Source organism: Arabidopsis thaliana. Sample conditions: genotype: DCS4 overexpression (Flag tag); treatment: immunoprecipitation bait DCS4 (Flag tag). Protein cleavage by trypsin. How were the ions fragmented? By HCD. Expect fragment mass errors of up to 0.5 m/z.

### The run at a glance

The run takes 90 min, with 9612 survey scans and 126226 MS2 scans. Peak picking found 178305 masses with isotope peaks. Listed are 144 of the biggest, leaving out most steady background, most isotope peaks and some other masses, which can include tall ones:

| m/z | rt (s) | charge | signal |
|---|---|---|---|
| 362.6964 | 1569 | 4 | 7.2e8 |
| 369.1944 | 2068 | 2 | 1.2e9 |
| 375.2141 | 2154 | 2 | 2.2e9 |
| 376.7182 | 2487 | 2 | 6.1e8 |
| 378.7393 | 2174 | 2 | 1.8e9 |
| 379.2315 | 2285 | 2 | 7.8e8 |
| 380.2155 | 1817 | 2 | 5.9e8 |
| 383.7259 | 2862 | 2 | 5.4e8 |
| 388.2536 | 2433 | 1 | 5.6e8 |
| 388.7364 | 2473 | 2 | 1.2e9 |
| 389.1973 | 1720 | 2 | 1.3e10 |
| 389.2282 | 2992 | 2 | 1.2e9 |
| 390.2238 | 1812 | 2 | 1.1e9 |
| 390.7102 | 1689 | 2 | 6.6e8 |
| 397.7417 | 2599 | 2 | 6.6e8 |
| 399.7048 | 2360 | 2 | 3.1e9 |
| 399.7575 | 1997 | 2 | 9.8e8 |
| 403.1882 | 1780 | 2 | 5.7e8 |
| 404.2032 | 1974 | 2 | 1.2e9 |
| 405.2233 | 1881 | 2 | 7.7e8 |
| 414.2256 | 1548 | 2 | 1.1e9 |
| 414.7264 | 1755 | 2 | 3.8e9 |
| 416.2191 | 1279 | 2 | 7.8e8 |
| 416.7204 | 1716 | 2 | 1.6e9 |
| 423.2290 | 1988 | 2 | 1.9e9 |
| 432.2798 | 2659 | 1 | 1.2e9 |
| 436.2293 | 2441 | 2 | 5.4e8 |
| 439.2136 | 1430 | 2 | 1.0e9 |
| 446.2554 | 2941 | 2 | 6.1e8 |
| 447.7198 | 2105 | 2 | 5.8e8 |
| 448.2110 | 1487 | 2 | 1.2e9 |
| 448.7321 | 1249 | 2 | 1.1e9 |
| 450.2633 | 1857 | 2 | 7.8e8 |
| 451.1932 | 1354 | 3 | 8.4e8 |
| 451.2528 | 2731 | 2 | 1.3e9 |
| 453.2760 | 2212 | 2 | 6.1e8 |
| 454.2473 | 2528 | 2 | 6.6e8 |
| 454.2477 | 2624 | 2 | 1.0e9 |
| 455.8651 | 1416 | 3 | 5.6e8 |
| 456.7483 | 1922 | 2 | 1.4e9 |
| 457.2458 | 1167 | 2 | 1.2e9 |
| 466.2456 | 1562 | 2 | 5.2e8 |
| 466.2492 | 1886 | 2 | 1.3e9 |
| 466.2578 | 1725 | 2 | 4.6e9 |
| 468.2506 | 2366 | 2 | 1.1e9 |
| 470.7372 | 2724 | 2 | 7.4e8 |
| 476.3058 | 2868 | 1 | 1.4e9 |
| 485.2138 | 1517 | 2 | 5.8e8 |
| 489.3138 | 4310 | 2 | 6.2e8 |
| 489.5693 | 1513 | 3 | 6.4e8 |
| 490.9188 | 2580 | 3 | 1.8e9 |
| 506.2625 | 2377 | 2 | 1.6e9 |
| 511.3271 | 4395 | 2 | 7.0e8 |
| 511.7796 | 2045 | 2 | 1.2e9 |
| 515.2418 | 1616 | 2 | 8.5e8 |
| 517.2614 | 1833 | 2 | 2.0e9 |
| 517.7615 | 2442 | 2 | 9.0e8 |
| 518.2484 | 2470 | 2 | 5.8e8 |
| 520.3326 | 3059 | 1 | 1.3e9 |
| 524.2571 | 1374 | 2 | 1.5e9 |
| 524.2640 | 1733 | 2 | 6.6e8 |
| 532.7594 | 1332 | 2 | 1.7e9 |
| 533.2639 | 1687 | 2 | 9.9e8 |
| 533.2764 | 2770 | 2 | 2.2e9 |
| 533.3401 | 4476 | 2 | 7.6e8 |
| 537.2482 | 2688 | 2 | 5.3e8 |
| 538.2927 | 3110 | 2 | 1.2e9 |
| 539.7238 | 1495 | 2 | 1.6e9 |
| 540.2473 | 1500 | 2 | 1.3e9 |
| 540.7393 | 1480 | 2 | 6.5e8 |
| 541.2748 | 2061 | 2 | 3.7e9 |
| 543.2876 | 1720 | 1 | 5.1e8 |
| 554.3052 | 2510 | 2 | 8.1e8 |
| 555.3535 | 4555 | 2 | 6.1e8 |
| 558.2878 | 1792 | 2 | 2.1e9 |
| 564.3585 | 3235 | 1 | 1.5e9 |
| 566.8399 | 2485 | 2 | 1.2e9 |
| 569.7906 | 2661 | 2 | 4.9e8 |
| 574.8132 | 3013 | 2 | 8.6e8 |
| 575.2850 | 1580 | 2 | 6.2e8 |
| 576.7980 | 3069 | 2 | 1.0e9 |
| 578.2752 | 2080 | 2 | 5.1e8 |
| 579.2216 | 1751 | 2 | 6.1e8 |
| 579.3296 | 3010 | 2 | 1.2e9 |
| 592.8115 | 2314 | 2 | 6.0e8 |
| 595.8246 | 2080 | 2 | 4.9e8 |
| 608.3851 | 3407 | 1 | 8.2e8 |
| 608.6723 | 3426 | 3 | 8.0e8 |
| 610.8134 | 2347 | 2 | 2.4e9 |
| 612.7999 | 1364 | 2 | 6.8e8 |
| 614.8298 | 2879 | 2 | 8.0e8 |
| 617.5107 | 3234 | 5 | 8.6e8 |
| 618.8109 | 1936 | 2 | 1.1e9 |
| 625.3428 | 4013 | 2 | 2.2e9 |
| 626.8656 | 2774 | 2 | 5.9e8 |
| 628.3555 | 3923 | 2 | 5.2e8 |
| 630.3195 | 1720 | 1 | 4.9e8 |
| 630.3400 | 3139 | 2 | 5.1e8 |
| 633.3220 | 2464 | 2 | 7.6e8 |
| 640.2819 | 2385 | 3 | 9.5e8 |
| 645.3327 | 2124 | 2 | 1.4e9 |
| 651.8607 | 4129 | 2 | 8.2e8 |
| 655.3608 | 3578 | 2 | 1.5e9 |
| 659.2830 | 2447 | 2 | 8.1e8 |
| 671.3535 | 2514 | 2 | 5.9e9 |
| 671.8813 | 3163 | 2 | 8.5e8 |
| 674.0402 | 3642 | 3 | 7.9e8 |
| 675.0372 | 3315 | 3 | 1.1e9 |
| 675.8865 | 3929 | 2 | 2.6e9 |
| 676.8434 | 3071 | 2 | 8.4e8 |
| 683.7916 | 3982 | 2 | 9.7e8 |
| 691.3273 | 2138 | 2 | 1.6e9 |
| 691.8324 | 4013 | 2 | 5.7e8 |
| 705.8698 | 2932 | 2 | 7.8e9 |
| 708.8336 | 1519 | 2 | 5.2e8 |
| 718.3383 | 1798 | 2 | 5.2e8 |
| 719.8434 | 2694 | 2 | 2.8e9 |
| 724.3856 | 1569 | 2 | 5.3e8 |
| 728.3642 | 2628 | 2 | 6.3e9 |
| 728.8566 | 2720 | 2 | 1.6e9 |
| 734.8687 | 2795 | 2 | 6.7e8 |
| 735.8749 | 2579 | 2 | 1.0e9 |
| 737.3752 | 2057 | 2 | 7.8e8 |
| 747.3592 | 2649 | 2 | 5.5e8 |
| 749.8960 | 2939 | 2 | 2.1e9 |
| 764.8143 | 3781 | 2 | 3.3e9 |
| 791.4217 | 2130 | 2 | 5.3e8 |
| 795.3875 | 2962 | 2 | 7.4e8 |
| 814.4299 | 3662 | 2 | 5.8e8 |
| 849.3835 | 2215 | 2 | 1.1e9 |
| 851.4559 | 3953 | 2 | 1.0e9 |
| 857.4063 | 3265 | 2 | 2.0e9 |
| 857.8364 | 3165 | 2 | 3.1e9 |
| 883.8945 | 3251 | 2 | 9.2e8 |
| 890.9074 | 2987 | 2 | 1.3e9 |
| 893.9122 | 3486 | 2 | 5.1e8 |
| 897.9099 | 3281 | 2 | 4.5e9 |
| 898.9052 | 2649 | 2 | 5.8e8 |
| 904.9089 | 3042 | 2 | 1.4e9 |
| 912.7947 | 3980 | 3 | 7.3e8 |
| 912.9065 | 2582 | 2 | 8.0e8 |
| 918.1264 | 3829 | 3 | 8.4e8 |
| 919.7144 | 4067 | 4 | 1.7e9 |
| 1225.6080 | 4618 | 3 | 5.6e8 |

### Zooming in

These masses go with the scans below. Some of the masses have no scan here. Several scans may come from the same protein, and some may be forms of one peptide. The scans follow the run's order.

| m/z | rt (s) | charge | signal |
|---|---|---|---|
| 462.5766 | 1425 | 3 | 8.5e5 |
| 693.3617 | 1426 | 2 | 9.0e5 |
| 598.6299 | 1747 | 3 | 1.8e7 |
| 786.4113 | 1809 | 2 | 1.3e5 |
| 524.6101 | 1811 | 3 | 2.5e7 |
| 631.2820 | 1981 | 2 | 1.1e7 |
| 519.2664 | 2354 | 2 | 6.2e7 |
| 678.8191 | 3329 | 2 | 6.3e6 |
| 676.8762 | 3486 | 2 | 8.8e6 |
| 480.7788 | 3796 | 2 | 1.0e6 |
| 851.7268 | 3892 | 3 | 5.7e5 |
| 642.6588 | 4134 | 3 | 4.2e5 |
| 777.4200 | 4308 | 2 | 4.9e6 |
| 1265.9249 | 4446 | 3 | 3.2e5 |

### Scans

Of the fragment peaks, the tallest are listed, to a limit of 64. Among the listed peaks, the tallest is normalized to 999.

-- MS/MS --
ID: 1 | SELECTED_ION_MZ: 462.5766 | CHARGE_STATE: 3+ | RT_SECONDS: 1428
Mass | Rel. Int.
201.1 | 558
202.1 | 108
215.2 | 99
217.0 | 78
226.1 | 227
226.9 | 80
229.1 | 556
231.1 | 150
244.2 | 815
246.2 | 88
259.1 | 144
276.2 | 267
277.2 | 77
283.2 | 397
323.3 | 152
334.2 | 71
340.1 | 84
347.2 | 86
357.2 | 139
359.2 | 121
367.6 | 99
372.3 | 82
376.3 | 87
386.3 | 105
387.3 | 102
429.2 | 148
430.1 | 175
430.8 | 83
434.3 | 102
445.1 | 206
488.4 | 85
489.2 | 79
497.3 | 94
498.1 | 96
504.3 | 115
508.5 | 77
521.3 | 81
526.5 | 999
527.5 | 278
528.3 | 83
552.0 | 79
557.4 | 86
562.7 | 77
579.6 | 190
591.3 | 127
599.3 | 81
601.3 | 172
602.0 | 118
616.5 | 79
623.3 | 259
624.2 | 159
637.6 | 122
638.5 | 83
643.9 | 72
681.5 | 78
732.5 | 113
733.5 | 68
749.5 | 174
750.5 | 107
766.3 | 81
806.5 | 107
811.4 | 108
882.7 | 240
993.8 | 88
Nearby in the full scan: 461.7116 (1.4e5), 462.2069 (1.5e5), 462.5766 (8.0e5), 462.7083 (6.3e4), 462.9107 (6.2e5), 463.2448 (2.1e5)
Ranked matches:
1. VEFQNNQPGKPK 0.99
Protein: hypothetical protein (At1g71080, A0A178WMK6)
Peak assignments:
526.5 y5
244.2 y2
201.1 a2
229.1 b2
527.5 y5+i
882.7 y8
226.1 y2-H2O
579.6 y10^2
601.3 b5-NH3
429.2 y4
504.3 b4
732.5 b6
215.2 y4^2
376.3 b3
430.8 b7^2
372.3 y3
643.9 y11^2
733.5 b6+i

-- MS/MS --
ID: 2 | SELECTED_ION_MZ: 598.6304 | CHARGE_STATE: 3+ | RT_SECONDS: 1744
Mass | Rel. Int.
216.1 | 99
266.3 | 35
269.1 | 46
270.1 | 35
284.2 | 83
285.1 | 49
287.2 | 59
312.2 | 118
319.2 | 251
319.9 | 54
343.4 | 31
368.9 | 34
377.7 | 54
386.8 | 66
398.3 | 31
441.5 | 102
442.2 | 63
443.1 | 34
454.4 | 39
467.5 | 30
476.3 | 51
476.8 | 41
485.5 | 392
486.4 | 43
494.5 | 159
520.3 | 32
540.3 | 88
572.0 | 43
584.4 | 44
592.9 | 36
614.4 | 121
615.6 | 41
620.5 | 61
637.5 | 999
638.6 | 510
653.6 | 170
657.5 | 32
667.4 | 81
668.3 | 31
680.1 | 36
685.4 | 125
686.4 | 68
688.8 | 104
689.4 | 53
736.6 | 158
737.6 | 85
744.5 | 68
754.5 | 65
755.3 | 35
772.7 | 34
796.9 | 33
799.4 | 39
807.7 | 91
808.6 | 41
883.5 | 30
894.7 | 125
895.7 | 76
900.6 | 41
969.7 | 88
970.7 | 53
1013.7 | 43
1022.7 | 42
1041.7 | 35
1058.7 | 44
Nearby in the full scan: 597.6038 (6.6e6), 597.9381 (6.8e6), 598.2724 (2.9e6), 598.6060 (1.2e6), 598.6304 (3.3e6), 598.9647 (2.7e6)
Ranked matches:
1. TPGESAAASQSAVPVEHR 0.99
Protein: hypothetical protein (At1g71080, A0A178WMK6)
Peak assignments:
637.5 y5
638.6 y5+i
485.5 b11-H2O^2
319.2 y5^2
494.5 b11^2
736.6 y6
894.7 y8
685.4 b8
614.4 b7
312.2 y2
441.5 y3
807.7 y7
540.3 y4
737.6 y6+i
667.4 b8-H2O
895.7 y8+i
686.4 b8+i
754.5 b9-H2O
1058.7 b12
1022.7 y9
615.6 b7+i
900.6 b10
808.6 y7+i
755.3 b9-H2O+i
668.3 b8-H2O+i

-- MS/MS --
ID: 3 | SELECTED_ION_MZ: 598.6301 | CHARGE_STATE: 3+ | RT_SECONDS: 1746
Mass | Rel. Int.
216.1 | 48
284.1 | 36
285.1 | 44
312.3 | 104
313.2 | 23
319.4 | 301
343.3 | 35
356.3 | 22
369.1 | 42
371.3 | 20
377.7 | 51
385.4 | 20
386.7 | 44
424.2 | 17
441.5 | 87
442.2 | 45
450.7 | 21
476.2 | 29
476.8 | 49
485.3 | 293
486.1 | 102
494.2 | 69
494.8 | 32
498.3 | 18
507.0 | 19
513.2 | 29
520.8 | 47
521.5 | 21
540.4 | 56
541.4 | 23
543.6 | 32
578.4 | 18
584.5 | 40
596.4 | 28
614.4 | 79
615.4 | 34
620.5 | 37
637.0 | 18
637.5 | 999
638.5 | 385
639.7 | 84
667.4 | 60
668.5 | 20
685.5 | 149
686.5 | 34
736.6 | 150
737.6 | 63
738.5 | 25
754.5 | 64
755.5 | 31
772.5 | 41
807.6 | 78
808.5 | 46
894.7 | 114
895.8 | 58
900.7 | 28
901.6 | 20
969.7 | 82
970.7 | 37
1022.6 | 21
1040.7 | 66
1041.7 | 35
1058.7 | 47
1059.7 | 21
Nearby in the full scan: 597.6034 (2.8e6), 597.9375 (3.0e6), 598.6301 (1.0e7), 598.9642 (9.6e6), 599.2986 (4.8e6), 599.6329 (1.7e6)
The same precursor as scan 2 and at about the same time. Recurring here: scan 2's y3, y4, y5, y5^2, y6, y7, y8 and y9.
Ranked matches:
1. TPGESAAASQSAVPVEHR 0.99
Protein: hypothetical protein (At1g71080, A0A178WMK6)
Peak assignments:
637.5 y5
638.5 y5+i
319.4 y5^2
485.3 b11-H2O^2
736.6 y6
685.5 b8
894.7 y8
312.3 y2
441.5 y3
614.4 b7
807.6 y7
754.5 b9-H2O
737.6 y6+i
895.8 y8+i
540.4 y4
1058.7 b12
808.5 y7+i
772.5 b9
620.5 y5-NH3
615.4 b7+i
686.5 b8+i
755.5 b9-H2O+i
596.4 b7-H2O
541.4 y4+i
1059.7 b12+i
1022.6 y9
385.4 b4

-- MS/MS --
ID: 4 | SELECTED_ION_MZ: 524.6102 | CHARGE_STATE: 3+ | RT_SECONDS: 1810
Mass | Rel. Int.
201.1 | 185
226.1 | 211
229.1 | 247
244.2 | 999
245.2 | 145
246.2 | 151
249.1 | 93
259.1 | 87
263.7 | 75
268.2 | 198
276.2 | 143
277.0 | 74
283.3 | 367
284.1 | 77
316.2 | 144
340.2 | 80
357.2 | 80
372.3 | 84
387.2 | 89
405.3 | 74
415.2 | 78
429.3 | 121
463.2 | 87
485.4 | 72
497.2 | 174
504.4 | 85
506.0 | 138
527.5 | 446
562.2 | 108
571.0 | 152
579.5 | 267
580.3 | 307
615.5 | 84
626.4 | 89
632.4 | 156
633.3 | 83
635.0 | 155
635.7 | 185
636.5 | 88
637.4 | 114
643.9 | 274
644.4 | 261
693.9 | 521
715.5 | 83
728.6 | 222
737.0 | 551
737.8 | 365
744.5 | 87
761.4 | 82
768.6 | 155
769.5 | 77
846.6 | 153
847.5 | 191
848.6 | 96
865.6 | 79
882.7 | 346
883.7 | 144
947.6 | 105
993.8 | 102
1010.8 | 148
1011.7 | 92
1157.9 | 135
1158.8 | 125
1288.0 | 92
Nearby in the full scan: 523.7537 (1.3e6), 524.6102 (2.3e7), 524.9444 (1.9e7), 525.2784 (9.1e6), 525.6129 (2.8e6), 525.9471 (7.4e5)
Relative to scan 1, this peptide measures about 186.10 Da heavier. Shared peaks include that scan's y2, y3, y4, y8, y10^2 and y11^2. Shifted by that mass: that scan's b2 to 415.2 (b4 here), b3 to 562.2 (b5 here).
Ranked matches:
1. VSVEFQNNQPGKPK 0.99
Protein: hypothetical protein (At1g71080, A0A178WMK6)
Peak assignments:
244.2 y2
737.0 y13^2
882.7 y8
643.9 y11^2
579.5 y10^2
768.6 y7
1010.8 y9
883.7 y8+i
506.0 y9^2
1157.9 y10
429.3 y4
637.4 y6-NH3
562.2 b5
1011.7 y9+i
372.3 y3
865.6 y8-NH3
415.2 b4
769.5 y7+i
263.7 y5^2

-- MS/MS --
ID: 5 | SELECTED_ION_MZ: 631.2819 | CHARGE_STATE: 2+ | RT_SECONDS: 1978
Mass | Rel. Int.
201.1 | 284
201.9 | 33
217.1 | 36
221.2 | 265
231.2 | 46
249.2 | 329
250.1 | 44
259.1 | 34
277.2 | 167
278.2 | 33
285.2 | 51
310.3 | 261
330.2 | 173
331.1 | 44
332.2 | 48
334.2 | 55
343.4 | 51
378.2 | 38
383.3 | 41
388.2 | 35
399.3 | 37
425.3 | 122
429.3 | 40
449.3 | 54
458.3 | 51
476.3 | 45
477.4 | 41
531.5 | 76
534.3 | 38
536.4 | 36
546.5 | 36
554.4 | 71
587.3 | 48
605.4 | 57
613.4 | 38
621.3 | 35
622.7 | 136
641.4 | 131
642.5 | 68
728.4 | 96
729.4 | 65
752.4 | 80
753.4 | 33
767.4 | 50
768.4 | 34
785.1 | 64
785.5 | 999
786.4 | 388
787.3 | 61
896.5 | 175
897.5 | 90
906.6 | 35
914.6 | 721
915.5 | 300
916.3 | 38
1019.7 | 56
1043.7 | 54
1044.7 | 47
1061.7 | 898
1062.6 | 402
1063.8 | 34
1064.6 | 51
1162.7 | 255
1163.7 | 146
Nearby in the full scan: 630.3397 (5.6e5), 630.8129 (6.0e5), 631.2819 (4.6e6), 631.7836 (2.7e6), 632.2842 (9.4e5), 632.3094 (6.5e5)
Ranked matches:
1. VTFEGSSEDYK 0.99
Protein: hypothetical protein (At1g71080, A0A178WMK6)
Peak assignments:
785.5 y7
1061.7 y9
914.6 y8
1062.6 y9+i
786.4 y7+i
915.5 y8+i
201.1 b2
310.3 y2
1162.7 y10
896.5 y8-H2O
330.2 b3-H2O
1163.7 y10+i
622.7 prec-H2O^2
641.4 y5
425.3 y3
728.4 y6
897.5 y8-H2O+i
531.5 y9^2
554.4 y4
642.5 y5+i
767.4 y7-H2O
477.4 b4
534.3 b5
536.4 y4-H2O
621.3 b6

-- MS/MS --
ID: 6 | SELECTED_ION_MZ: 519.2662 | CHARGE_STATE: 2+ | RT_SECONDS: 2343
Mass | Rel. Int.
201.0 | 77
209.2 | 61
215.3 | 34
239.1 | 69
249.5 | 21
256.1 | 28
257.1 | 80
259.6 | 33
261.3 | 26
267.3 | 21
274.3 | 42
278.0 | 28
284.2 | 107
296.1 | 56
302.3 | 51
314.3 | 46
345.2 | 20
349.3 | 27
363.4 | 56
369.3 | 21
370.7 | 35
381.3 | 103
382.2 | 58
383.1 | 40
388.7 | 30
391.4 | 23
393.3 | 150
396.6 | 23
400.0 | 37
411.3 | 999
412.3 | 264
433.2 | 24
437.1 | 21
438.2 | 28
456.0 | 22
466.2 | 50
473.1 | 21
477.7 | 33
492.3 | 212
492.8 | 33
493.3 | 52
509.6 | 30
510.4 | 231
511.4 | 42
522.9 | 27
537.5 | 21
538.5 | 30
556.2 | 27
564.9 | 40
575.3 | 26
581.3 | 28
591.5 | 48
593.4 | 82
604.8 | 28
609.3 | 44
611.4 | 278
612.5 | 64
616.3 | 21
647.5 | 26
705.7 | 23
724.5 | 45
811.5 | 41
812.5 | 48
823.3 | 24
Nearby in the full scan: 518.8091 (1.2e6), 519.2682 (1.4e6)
Ranked matches:
1. EPSITVPGTH 0.99
Protein: hypothetical protein (AXX17_At3g04570, A0A384LLQ1)
Peak assignments:
411.3 y4
611.4 y6
412.3 y4+i
492.3 y5-H2O
393.3 y4-H2O
593.4 y6-H2O
257.1 y2
612.5 y6+i
209.2 b2-H2O
811.5 y8

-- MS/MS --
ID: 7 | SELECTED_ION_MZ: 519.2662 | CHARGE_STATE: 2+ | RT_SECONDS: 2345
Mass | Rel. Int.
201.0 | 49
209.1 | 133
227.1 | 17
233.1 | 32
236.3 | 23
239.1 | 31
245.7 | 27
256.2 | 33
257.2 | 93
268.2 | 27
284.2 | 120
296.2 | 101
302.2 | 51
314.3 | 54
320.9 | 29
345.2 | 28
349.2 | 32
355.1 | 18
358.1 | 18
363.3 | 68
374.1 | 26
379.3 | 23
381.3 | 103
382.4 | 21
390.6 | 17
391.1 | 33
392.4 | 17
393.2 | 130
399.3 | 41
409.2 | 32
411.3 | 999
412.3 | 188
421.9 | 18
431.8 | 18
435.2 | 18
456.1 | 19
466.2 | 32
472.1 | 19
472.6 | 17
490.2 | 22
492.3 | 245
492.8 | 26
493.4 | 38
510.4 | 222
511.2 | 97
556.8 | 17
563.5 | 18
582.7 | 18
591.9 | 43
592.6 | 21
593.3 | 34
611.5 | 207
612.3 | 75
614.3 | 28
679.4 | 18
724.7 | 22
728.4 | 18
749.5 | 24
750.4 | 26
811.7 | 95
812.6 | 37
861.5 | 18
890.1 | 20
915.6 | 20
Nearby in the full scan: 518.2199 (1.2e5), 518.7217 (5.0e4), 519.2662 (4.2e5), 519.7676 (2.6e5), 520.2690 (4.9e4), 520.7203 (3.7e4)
Same precursor as scan 6 and at about the same time. The peaks in common include scan 6's y2, y4, y6 and y8.
Ranked matches:
1. EPSITVPGTH 0.99
Protein: hypothetical protein (AXX17_At3g04570, A0A384LLQ1)
Peak assignments:
411.3 y4
492.3 y5-H2O
611.5 y6
412.3 y4+i
209.1 b2-H2O
296.2 b3-H2O or y3-H2O
811.7 y8
257.2 y2
612.3 y6+i
399.3 a4
812.6 y8+i
409.2 b4-H2O

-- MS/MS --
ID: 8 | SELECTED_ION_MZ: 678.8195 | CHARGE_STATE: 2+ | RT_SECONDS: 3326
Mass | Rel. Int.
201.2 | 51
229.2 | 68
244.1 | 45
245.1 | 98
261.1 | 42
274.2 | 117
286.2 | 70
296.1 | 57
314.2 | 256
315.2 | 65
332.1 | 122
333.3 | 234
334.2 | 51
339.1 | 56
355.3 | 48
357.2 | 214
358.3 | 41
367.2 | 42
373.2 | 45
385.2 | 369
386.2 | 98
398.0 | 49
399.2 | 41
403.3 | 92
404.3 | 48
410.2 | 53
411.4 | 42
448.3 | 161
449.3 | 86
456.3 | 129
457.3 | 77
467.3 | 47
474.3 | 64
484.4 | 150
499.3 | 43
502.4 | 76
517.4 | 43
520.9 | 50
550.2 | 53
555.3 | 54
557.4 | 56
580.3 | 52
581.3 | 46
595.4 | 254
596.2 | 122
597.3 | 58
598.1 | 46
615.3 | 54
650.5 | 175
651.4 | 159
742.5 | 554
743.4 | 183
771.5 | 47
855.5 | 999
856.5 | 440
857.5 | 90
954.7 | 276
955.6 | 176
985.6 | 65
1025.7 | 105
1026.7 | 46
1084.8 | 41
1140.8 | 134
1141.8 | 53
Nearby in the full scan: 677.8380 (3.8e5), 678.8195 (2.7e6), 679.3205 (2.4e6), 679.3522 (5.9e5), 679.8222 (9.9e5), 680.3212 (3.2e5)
Ranked matches:
1. ESDAVLFFDGEK 0.99
Protein: hypothetical protein (At1g71080, A0A178WMK6)
Peak assignments:
855.5 y7
742.5 y6
856.5 y7+i
385.2 b4-H2O
954.7 y8
314.2 b3-H2O
595.4 y5
333.3 y3
743.4 y6+i
955.6 y8+i
448.3 y4
484.4 b5-H2O
1140.8 y10
596.2 y5+i
332.1 b3
1025.7 y9
386.2 b4-H2O+i
403.3 b4
502.4 b5
474.3 a5
615.3 b6
1141.8 y10+i
1026.7 y9+i

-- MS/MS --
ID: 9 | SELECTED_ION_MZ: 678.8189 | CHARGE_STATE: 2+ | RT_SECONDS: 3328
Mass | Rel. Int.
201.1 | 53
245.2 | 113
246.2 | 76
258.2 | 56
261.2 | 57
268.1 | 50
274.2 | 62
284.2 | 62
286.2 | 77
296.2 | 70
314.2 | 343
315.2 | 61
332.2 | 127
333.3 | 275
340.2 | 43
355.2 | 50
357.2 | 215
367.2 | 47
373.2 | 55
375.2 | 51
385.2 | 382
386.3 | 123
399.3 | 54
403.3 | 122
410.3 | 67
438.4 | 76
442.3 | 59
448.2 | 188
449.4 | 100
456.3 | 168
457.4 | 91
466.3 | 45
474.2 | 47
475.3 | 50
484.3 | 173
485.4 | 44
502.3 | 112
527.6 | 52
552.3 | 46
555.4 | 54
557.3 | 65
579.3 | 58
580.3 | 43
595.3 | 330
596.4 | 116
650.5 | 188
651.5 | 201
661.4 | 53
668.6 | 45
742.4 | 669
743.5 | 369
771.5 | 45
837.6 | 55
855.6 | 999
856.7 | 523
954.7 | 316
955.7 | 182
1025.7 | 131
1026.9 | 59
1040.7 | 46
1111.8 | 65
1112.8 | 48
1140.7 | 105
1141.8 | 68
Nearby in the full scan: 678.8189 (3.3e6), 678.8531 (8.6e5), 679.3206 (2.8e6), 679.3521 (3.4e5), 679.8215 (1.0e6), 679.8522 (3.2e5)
The same precursor as scan 8 and at about the same time. Shared peaks include scan 8's y3, y4, y5, y6, y7, y8, y9 and y10.
Ranked matches:
1. ESDAVLFFDGEK 0.99
Protein: hypothetical protein (At1g71080, A0A178WMK6)
Peak assignments:
855.6 y7
742.4 y6
856.7 y7+i
385.2 b4-H2O
743.5 y6+i
314.2 b3-H2O
595.3 y5
954.7 y8
333.3 y3
448.2 y4
955.7 y8+i
484.3 b5-H2O
1025.7 y9
332.2 b3
386.3 b4-H2O+i
403.3 b4
596.4 y5+i
502.3 b5
1140.7 y10
1141.8 y10+i
1026.9 y9+i
258.2 y2-H2O
837.6 y7-H2O
375.2 a4
485.4 b5-H2O+i

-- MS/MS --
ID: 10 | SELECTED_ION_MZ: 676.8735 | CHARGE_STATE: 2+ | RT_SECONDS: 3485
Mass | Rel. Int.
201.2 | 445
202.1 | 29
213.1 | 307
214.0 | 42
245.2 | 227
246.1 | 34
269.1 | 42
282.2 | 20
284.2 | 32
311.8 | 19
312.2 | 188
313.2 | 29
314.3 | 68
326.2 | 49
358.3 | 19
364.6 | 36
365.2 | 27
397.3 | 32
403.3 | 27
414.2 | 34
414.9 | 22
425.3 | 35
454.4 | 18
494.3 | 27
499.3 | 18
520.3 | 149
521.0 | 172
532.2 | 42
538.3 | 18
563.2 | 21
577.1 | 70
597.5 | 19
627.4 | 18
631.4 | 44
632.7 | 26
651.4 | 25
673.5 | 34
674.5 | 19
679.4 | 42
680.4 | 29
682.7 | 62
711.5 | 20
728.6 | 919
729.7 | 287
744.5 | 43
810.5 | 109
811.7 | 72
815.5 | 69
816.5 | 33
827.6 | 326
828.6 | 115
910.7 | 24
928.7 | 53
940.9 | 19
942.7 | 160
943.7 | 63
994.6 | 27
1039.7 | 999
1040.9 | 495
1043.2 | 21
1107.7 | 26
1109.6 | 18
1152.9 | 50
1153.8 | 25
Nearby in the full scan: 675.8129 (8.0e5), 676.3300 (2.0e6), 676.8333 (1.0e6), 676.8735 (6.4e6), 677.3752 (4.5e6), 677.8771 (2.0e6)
Ranked matches:
1. SLLPDVPVEVER 0.99
Protein: hypothetical protein (At1g71080, A0A178WMK6)
Peak assignments:
1039.7 y9
728.6 y6
1040.9 y9+i
201.2 b2
827.6 y7
729.7 y6+i
942.7 y8
520.3 y9^2
828.6 y7+i
810.5 y7-NH3
811.7 y7-NH3+i
577.1 y10^2
314.3 b3
943.7 y8+i
1152.9 y10
631.4 y5
532.2 y4
403.3 y3
1153.8 y10+i

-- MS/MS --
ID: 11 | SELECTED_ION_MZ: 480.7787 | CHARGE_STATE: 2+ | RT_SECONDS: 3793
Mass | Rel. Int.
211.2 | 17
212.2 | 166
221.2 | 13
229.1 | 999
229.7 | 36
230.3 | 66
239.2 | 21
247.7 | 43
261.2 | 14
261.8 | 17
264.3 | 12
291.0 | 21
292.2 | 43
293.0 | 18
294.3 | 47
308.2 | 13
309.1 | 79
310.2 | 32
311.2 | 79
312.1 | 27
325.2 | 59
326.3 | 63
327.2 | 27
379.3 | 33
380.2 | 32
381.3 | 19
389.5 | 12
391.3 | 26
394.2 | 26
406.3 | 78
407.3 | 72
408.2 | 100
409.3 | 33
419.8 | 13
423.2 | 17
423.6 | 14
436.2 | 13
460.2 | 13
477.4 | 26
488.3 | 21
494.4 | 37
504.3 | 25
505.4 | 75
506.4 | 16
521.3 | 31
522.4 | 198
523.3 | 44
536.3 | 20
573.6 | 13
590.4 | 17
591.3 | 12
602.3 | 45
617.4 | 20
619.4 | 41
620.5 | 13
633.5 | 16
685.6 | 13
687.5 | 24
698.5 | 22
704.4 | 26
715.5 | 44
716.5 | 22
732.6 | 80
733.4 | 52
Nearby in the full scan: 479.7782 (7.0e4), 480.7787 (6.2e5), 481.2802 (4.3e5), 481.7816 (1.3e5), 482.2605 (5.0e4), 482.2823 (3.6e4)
Ranked matches:
1. DLPIVFTR 0.60
Protein: Beta-galactosidase related protein (At2g04378, B3H498), if the peptide is right
Peak assignments:
229.1 b2
522.4 y4
212.2 b2-NH3
732.6 y6
406.3 y3-NH3
505.4 y4-NH3
326.3 b3
523.3 y4+i
715.5 y6-NH3
504.3 y4-H2O
716.5 y6-NH3+i
617.4 y5-H2O
506.4 y4-NH3+i

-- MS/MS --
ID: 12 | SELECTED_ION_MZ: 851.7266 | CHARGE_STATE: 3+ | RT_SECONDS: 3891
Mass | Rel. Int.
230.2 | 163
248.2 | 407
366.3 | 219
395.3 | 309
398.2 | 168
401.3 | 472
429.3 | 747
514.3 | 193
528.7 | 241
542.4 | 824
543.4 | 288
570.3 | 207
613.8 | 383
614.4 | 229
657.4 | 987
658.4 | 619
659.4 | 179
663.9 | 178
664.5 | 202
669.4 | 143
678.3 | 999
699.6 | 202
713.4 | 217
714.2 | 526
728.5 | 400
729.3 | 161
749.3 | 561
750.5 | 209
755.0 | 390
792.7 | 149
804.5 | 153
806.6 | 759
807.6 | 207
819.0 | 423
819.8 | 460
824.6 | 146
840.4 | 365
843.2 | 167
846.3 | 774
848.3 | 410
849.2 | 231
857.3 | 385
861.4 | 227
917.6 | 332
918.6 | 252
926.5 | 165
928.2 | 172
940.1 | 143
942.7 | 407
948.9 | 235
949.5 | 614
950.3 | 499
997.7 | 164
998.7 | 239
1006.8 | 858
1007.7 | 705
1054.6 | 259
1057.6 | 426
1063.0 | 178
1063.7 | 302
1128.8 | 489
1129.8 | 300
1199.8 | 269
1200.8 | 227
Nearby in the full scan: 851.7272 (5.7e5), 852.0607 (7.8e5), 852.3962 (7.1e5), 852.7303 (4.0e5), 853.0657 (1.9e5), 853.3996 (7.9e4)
Ranked matches:
1. SGFHIDPYHGDQAADTLADFFTK 0.99
Protein: Sucrose synthase 1 (SUS1, P49040)
Peak assignments:
678.3 b12^2
657.4 y5 or b6
1006.8 y18^2 or b19^2
542.4 y4 or b5
806.6 b15^2
429.3 b4
749.3 b14^2
1128.8 y10
1057.6 y9
819.0 y15^2
248.2 y2
942.7 y8
728.5 y6
755.0 y20^3
857.3 b16^2
613.8 b11^2
917.6 b8
395.3 y3
1129.8 y10+i
1199.8 y11
1054.6 b9
948.9 y17^2 or b18^2
1200.8 y11+i
664.5 y12^2
1063.0 y19^2
997.7 b19-H2O^2 or y18-H2O^2
230.2 y2-H2O
729.3 y6+i
940.1 b18-H2O^2 or y17-H2O^2

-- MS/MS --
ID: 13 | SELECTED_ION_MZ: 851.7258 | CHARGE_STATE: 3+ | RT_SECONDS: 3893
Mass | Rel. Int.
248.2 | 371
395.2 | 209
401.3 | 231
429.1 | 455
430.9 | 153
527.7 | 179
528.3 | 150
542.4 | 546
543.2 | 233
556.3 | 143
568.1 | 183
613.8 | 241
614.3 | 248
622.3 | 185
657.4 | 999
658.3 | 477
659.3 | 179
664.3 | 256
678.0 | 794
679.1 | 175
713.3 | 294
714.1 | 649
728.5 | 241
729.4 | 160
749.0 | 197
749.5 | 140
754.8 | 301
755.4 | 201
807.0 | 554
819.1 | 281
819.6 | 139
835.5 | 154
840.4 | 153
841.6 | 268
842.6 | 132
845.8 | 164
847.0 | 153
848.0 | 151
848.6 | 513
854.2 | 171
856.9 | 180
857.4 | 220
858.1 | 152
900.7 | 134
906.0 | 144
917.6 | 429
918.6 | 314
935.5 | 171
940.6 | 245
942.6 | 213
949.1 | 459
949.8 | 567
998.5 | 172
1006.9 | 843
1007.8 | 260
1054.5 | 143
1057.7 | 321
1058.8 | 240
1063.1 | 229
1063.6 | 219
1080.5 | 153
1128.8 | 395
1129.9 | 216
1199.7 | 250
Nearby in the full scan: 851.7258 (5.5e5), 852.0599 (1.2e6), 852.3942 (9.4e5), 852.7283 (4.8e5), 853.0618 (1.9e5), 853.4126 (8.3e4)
The same precursor as scan 12 and at about the same time. The peaks in common include scan 12's y6, y8, y9, y10, y11, y15^2, y19^2 and y20^3.
Ranked matches:
1. SGFHIDPYHGDQAADTLADFFTK 0.99
Protein: Sucrose synthase 1 (SUS1, P49040)
Peak assignments:
657.4 y5 or b6
1006.9 y18^2 or b19^2
678.0 b12^2
542.4 y4 or b5
949.1 y17^2 or b18^2
917.6 b8
1128.8 y10
248.2 y2
1057.7 y9
918.6 b8+i
754.8 y20^3
819.1 y15^2
841.6 y7
1199.7 y11
613.8 b11^2
728.5 y6
1058.8 y9+i
401.3 a4
1063.1 y19^2
1129.9 y10+i
942.6 y8
395.2 y3
749.0 b14^2
856.9 b16^2
1054.5 b9
900.7 y16^2
842.6 y7+i

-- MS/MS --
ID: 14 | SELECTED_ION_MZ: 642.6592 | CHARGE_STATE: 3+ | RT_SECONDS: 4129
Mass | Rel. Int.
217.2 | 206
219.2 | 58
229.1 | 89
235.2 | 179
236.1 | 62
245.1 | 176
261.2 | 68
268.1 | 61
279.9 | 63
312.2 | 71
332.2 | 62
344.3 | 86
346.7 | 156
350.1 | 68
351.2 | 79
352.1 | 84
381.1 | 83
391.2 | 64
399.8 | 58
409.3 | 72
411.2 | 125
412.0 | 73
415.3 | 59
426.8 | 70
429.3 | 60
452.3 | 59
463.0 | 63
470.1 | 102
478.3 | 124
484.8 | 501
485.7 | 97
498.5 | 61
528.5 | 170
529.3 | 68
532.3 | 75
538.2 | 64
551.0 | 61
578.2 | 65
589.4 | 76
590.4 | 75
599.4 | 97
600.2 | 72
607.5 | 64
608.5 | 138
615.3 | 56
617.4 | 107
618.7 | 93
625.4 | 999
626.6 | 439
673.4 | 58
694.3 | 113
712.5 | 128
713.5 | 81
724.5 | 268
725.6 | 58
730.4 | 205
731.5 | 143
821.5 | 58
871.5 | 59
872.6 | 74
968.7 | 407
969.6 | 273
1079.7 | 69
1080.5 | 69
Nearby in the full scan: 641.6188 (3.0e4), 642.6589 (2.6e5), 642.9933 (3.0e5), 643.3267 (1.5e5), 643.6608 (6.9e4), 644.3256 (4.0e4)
Ranked matches:
1. GPITTFIVEPFVPHNEE 0.99
Protein: ATP-citrate synthase alpha chain protein 1 (ACLA-1, Q9SGY2) (or a close relative)
Peak assignments:
625.4 y5
484.8 y8^2
626.6 y5+i
968.7 y8
969.6 y8+i
724.5 y6
730.4 b7
528.5 b10^2 or y4
608.5 y5-NH3
712.5 b7-H2O
617.4 b6
351.2 b4-H2O
391.2 y3
871.5 y7
452.3 b5-H2O
725.6 y6+i

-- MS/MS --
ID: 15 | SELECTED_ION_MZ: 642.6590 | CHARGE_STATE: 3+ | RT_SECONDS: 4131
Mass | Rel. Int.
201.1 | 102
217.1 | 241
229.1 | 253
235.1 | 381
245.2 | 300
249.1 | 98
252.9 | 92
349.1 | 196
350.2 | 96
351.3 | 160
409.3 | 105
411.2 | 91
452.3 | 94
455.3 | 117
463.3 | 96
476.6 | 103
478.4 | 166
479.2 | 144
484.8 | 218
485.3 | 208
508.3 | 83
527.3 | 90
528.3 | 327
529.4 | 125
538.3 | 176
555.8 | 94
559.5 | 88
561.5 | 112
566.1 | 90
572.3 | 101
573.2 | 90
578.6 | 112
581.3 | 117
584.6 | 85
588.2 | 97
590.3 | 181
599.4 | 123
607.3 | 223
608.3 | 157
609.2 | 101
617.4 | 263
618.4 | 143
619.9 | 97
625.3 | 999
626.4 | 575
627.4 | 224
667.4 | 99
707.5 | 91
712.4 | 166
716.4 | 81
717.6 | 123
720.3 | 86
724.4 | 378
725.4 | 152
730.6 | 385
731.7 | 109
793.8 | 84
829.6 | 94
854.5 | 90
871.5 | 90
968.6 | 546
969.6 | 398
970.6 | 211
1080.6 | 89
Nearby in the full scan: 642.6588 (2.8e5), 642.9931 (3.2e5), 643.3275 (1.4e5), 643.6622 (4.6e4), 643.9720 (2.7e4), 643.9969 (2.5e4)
Same precursor as scan 14 and at about the same time. Shared peaks include that scan's b6, b7, y5, y6, y7, y8 and y8^2.
Ranked matches:
1. GPITTFIVEPFVPHNEE 0.99
Protein: ATP-citrate synthase alpha chain protein 1 (ACLA-1, Q9SGY2) (or a close relative)
Peak assignments:
625.3 y5
968.6 y8
969.6 y8+i
730.6 b7
724.4 y6
528.3 y4
617.4 b6
607.3 y5-H2O
484.8 y8^2
712.4 b7-H2O
351.3 b4-H2O
725.4 y6+i
529.4 y4+i
731.7 b7+i
829.6 b8
452.3 b5-H2O
871.5 y7
854.5 y7-NH3

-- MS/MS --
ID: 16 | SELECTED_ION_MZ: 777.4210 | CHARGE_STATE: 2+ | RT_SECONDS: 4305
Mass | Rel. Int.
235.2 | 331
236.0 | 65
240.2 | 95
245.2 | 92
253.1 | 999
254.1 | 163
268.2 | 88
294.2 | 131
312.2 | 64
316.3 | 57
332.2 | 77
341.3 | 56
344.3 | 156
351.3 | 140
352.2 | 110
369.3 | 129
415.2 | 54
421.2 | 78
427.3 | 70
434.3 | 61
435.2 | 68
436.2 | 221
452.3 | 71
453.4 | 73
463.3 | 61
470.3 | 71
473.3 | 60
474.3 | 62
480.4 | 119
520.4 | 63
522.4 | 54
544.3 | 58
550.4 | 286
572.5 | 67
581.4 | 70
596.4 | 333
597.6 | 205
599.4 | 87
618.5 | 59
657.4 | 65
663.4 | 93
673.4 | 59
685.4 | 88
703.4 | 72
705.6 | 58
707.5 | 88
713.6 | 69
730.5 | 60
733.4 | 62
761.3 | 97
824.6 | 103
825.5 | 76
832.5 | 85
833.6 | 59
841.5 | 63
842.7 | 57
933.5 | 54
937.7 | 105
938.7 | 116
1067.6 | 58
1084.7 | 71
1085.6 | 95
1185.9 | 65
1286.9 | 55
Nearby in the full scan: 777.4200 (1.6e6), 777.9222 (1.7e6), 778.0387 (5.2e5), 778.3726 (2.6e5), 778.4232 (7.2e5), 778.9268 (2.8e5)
Relative to scan 15, this peptide measures about 372.13 Da lighter. Recurring here: scan 15's b7. Moved by the same mass: that scan's y5 to 253.1 (y2 here), y6 to 352.2 (y3 here), y8 to 596.4 (y5 here).
Ranked matches:
1. GPITTFIVEPFVPH 0.99
Protein: ATP-citrate synthase alpha chain protein 1 (ACLA-1, Q9SGY2) (or a close relative)
Peak assignments:
253.1 y2
596.4 y5
235.2 y2-H2O
351.3 b4-H2O
369.3 b4
352.2 y3
937.7 y8
824.6 y7
240.2 a3
707.5 y6-H2O
268.2 b3
599.4 b6-H2O
1084.7 y9
452.3 b5-H2O
470.3 b5
730.5 b7
341.3 a4

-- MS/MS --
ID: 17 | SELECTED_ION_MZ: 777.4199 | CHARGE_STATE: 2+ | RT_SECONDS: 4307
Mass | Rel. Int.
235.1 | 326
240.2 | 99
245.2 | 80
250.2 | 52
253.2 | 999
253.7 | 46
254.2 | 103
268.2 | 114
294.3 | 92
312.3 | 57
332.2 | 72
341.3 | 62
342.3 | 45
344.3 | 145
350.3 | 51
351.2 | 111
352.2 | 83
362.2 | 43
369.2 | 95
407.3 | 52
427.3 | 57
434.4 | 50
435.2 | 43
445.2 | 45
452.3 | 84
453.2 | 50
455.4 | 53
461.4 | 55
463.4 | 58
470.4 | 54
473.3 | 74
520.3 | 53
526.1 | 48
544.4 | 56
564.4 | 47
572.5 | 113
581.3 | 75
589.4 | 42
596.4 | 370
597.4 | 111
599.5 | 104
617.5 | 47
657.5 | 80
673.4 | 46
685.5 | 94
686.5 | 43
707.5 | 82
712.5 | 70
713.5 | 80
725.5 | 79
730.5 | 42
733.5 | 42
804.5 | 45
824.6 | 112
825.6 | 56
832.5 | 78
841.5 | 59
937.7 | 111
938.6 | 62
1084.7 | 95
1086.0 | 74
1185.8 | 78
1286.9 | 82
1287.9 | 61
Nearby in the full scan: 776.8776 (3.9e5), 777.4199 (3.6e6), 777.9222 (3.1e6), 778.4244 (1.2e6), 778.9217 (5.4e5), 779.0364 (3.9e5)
Same precursor as scan 16 and at about the same time. Recurring here: that scan's b4, b5, b7, y2, y5, y7, y8 and y9.
Ranked matches:
1. GPITTFIVEPFVPH 0.99
Protein: ATP-citrate synthase alpha chain protein 1 (ACLA-1, Q9SGY2) (or a close relative)
Peak assignments:
253.2 y2
596.4 y5
235.1 y2-H2O
268.2 b3
824.6 y7
351.2 b4-H2O
937.7 y8
597.4 y5+i
599.5 b6-H2O
240.2 a3
1084.7 y9
369.2 b4
452.3 b5-H2O
707.5 y6-H2O
1286.9 y11
725.5 y6
1185.8 y10
712.5 b7-H2O
341.3 a4
938.6 y8+i
1287.9 y11+i
825.6 y7+i
470.4 b5
250.2 b3-H2O
617.5 b6
730.5 b7
589.4 a6

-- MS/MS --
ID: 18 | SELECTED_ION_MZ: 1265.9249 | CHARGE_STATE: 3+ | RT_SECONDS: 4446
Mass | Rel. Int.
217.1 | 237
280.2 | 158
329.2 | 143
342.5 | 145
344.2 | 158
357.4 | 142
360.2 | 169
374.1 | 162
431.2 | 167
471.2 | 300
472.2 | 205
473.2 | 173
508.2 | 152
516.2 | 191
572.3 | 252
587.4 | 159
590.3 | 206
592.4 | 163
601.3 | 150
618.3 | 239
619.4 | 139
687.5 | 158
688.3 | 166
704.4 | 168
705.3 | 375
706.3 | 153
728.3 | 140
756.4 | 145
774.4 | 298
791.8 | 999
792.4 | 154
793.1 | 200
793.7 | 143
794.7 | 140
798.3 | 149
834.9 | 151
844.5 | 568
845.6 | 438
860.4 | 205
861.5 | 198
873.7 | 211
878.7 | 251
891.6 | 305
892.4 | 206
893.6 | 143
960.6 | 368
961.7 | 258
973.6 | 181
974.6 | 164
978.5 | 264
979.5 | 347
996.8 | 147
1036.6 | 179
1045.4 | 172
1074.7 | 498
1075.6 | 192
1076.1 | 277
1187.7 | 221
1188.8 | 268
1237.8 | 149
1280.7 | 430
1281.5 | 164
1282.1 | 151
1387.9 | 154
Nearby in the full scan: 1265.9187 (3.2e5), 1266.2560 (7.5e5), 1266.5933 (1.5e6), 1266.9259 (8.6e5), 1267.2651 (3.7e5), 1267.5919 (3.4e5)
Ranked matches:
1. TEESSAASDPVYPPFEFSSVSPPSIITEGSQGGPWR 0.90
Protein: hypothetical protein (AXX17_At3g04570, A0A384LLQ1)
Peak assignments:
791.8 y15^2
844.5 y8
1074.7 y10
572.3 y5
878.7 b9
1187.7 y11
860.4 b9-H2O
1075.6 y10+i
973.6 y9
1045.4 y20^2
360.2 b3
587.4 b6-H2O
1387.9 y13
1237.8 b12

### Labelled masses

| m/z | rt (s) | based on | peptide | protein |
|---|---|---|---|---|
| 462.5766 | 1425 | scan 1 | VEFQNNQPGKPK | hypothetical protein (A0A178WMK6) |
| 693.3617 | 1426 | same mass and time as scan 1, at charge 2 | VEFQNNQPGKPK | hypothetical protein (A0A178WMK6) |
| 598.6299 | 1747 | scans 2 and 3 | TPGESAAASQSAVPVEHR | hypothetical protein (A0A178WMK6) |
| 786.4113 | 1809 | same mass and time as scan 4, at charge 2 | VSVEFQNNQPGKPK | hypothetical protein (A0A178WMK6) |
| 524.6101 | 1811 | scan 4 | VSVEFQNNQPGKPK | hypothetical protein (A0A178WMK6) |
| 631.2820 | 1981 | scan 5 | VTFEGSSEDYK | hypothetical protein (A0A178WMK6) |
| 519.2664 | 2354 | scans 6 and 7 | EPSITVPGTH | hypothetical protein (A0A384LLQ1) |
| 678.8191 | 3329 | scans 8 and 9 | ESDAVLFFDGEK | hypothetical protein (A0A178WMK6) |
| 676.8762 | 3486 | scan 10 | SLLPDVPVEVER | hypothetical protein (A0A178WMK6) |
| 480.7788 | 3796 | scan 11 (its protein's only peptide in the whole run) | DLPIVFTR (uncertain) | Beta-galactosidase related protein (B3H498), if the peptide is right (rests on one peptide) |
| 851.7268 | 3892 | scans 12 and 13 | SGFHIDPYHGDQAADTLADFFTK | SUS1 |
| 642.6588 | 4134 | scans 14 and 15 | GPITTFIVEPFVPHNEE | ACLA-1 (or a close relative) |
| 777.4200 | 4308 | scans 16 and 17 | GPITTFIVEPFVPH | ACLA-1 (or a close relative) |
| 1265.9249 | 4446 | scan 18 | TEESSAASDPVYPPFEFSSVSPPSIITEGSQGGPWR | hypothetical protein (A0A384LLQ1) |

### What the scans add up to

- Scans 1, 2, 3, 4, 5, 8, 9 and 10: 6 peptides of hypothetical protein (At1g71080, A0A178WMK6). These scans cover residues 63-99, 117-134 and 150-161 of its 326 residues.
- Scans 6, 7 and 18: 2 peptides of hypothetical protein (AXX17_At3g04570, A0A384LLQ1). These scans cover residues 405-414 and 559-594 of its 753 residues.
- Scans 14, 15, 16 and 17: 2 peptides of ATP-citrate synthase alpha chain protein 1 (ACLA-1, Q9SGY2). These scans cover residues 100-116 of its 423 residues. Each could also come from a close relative.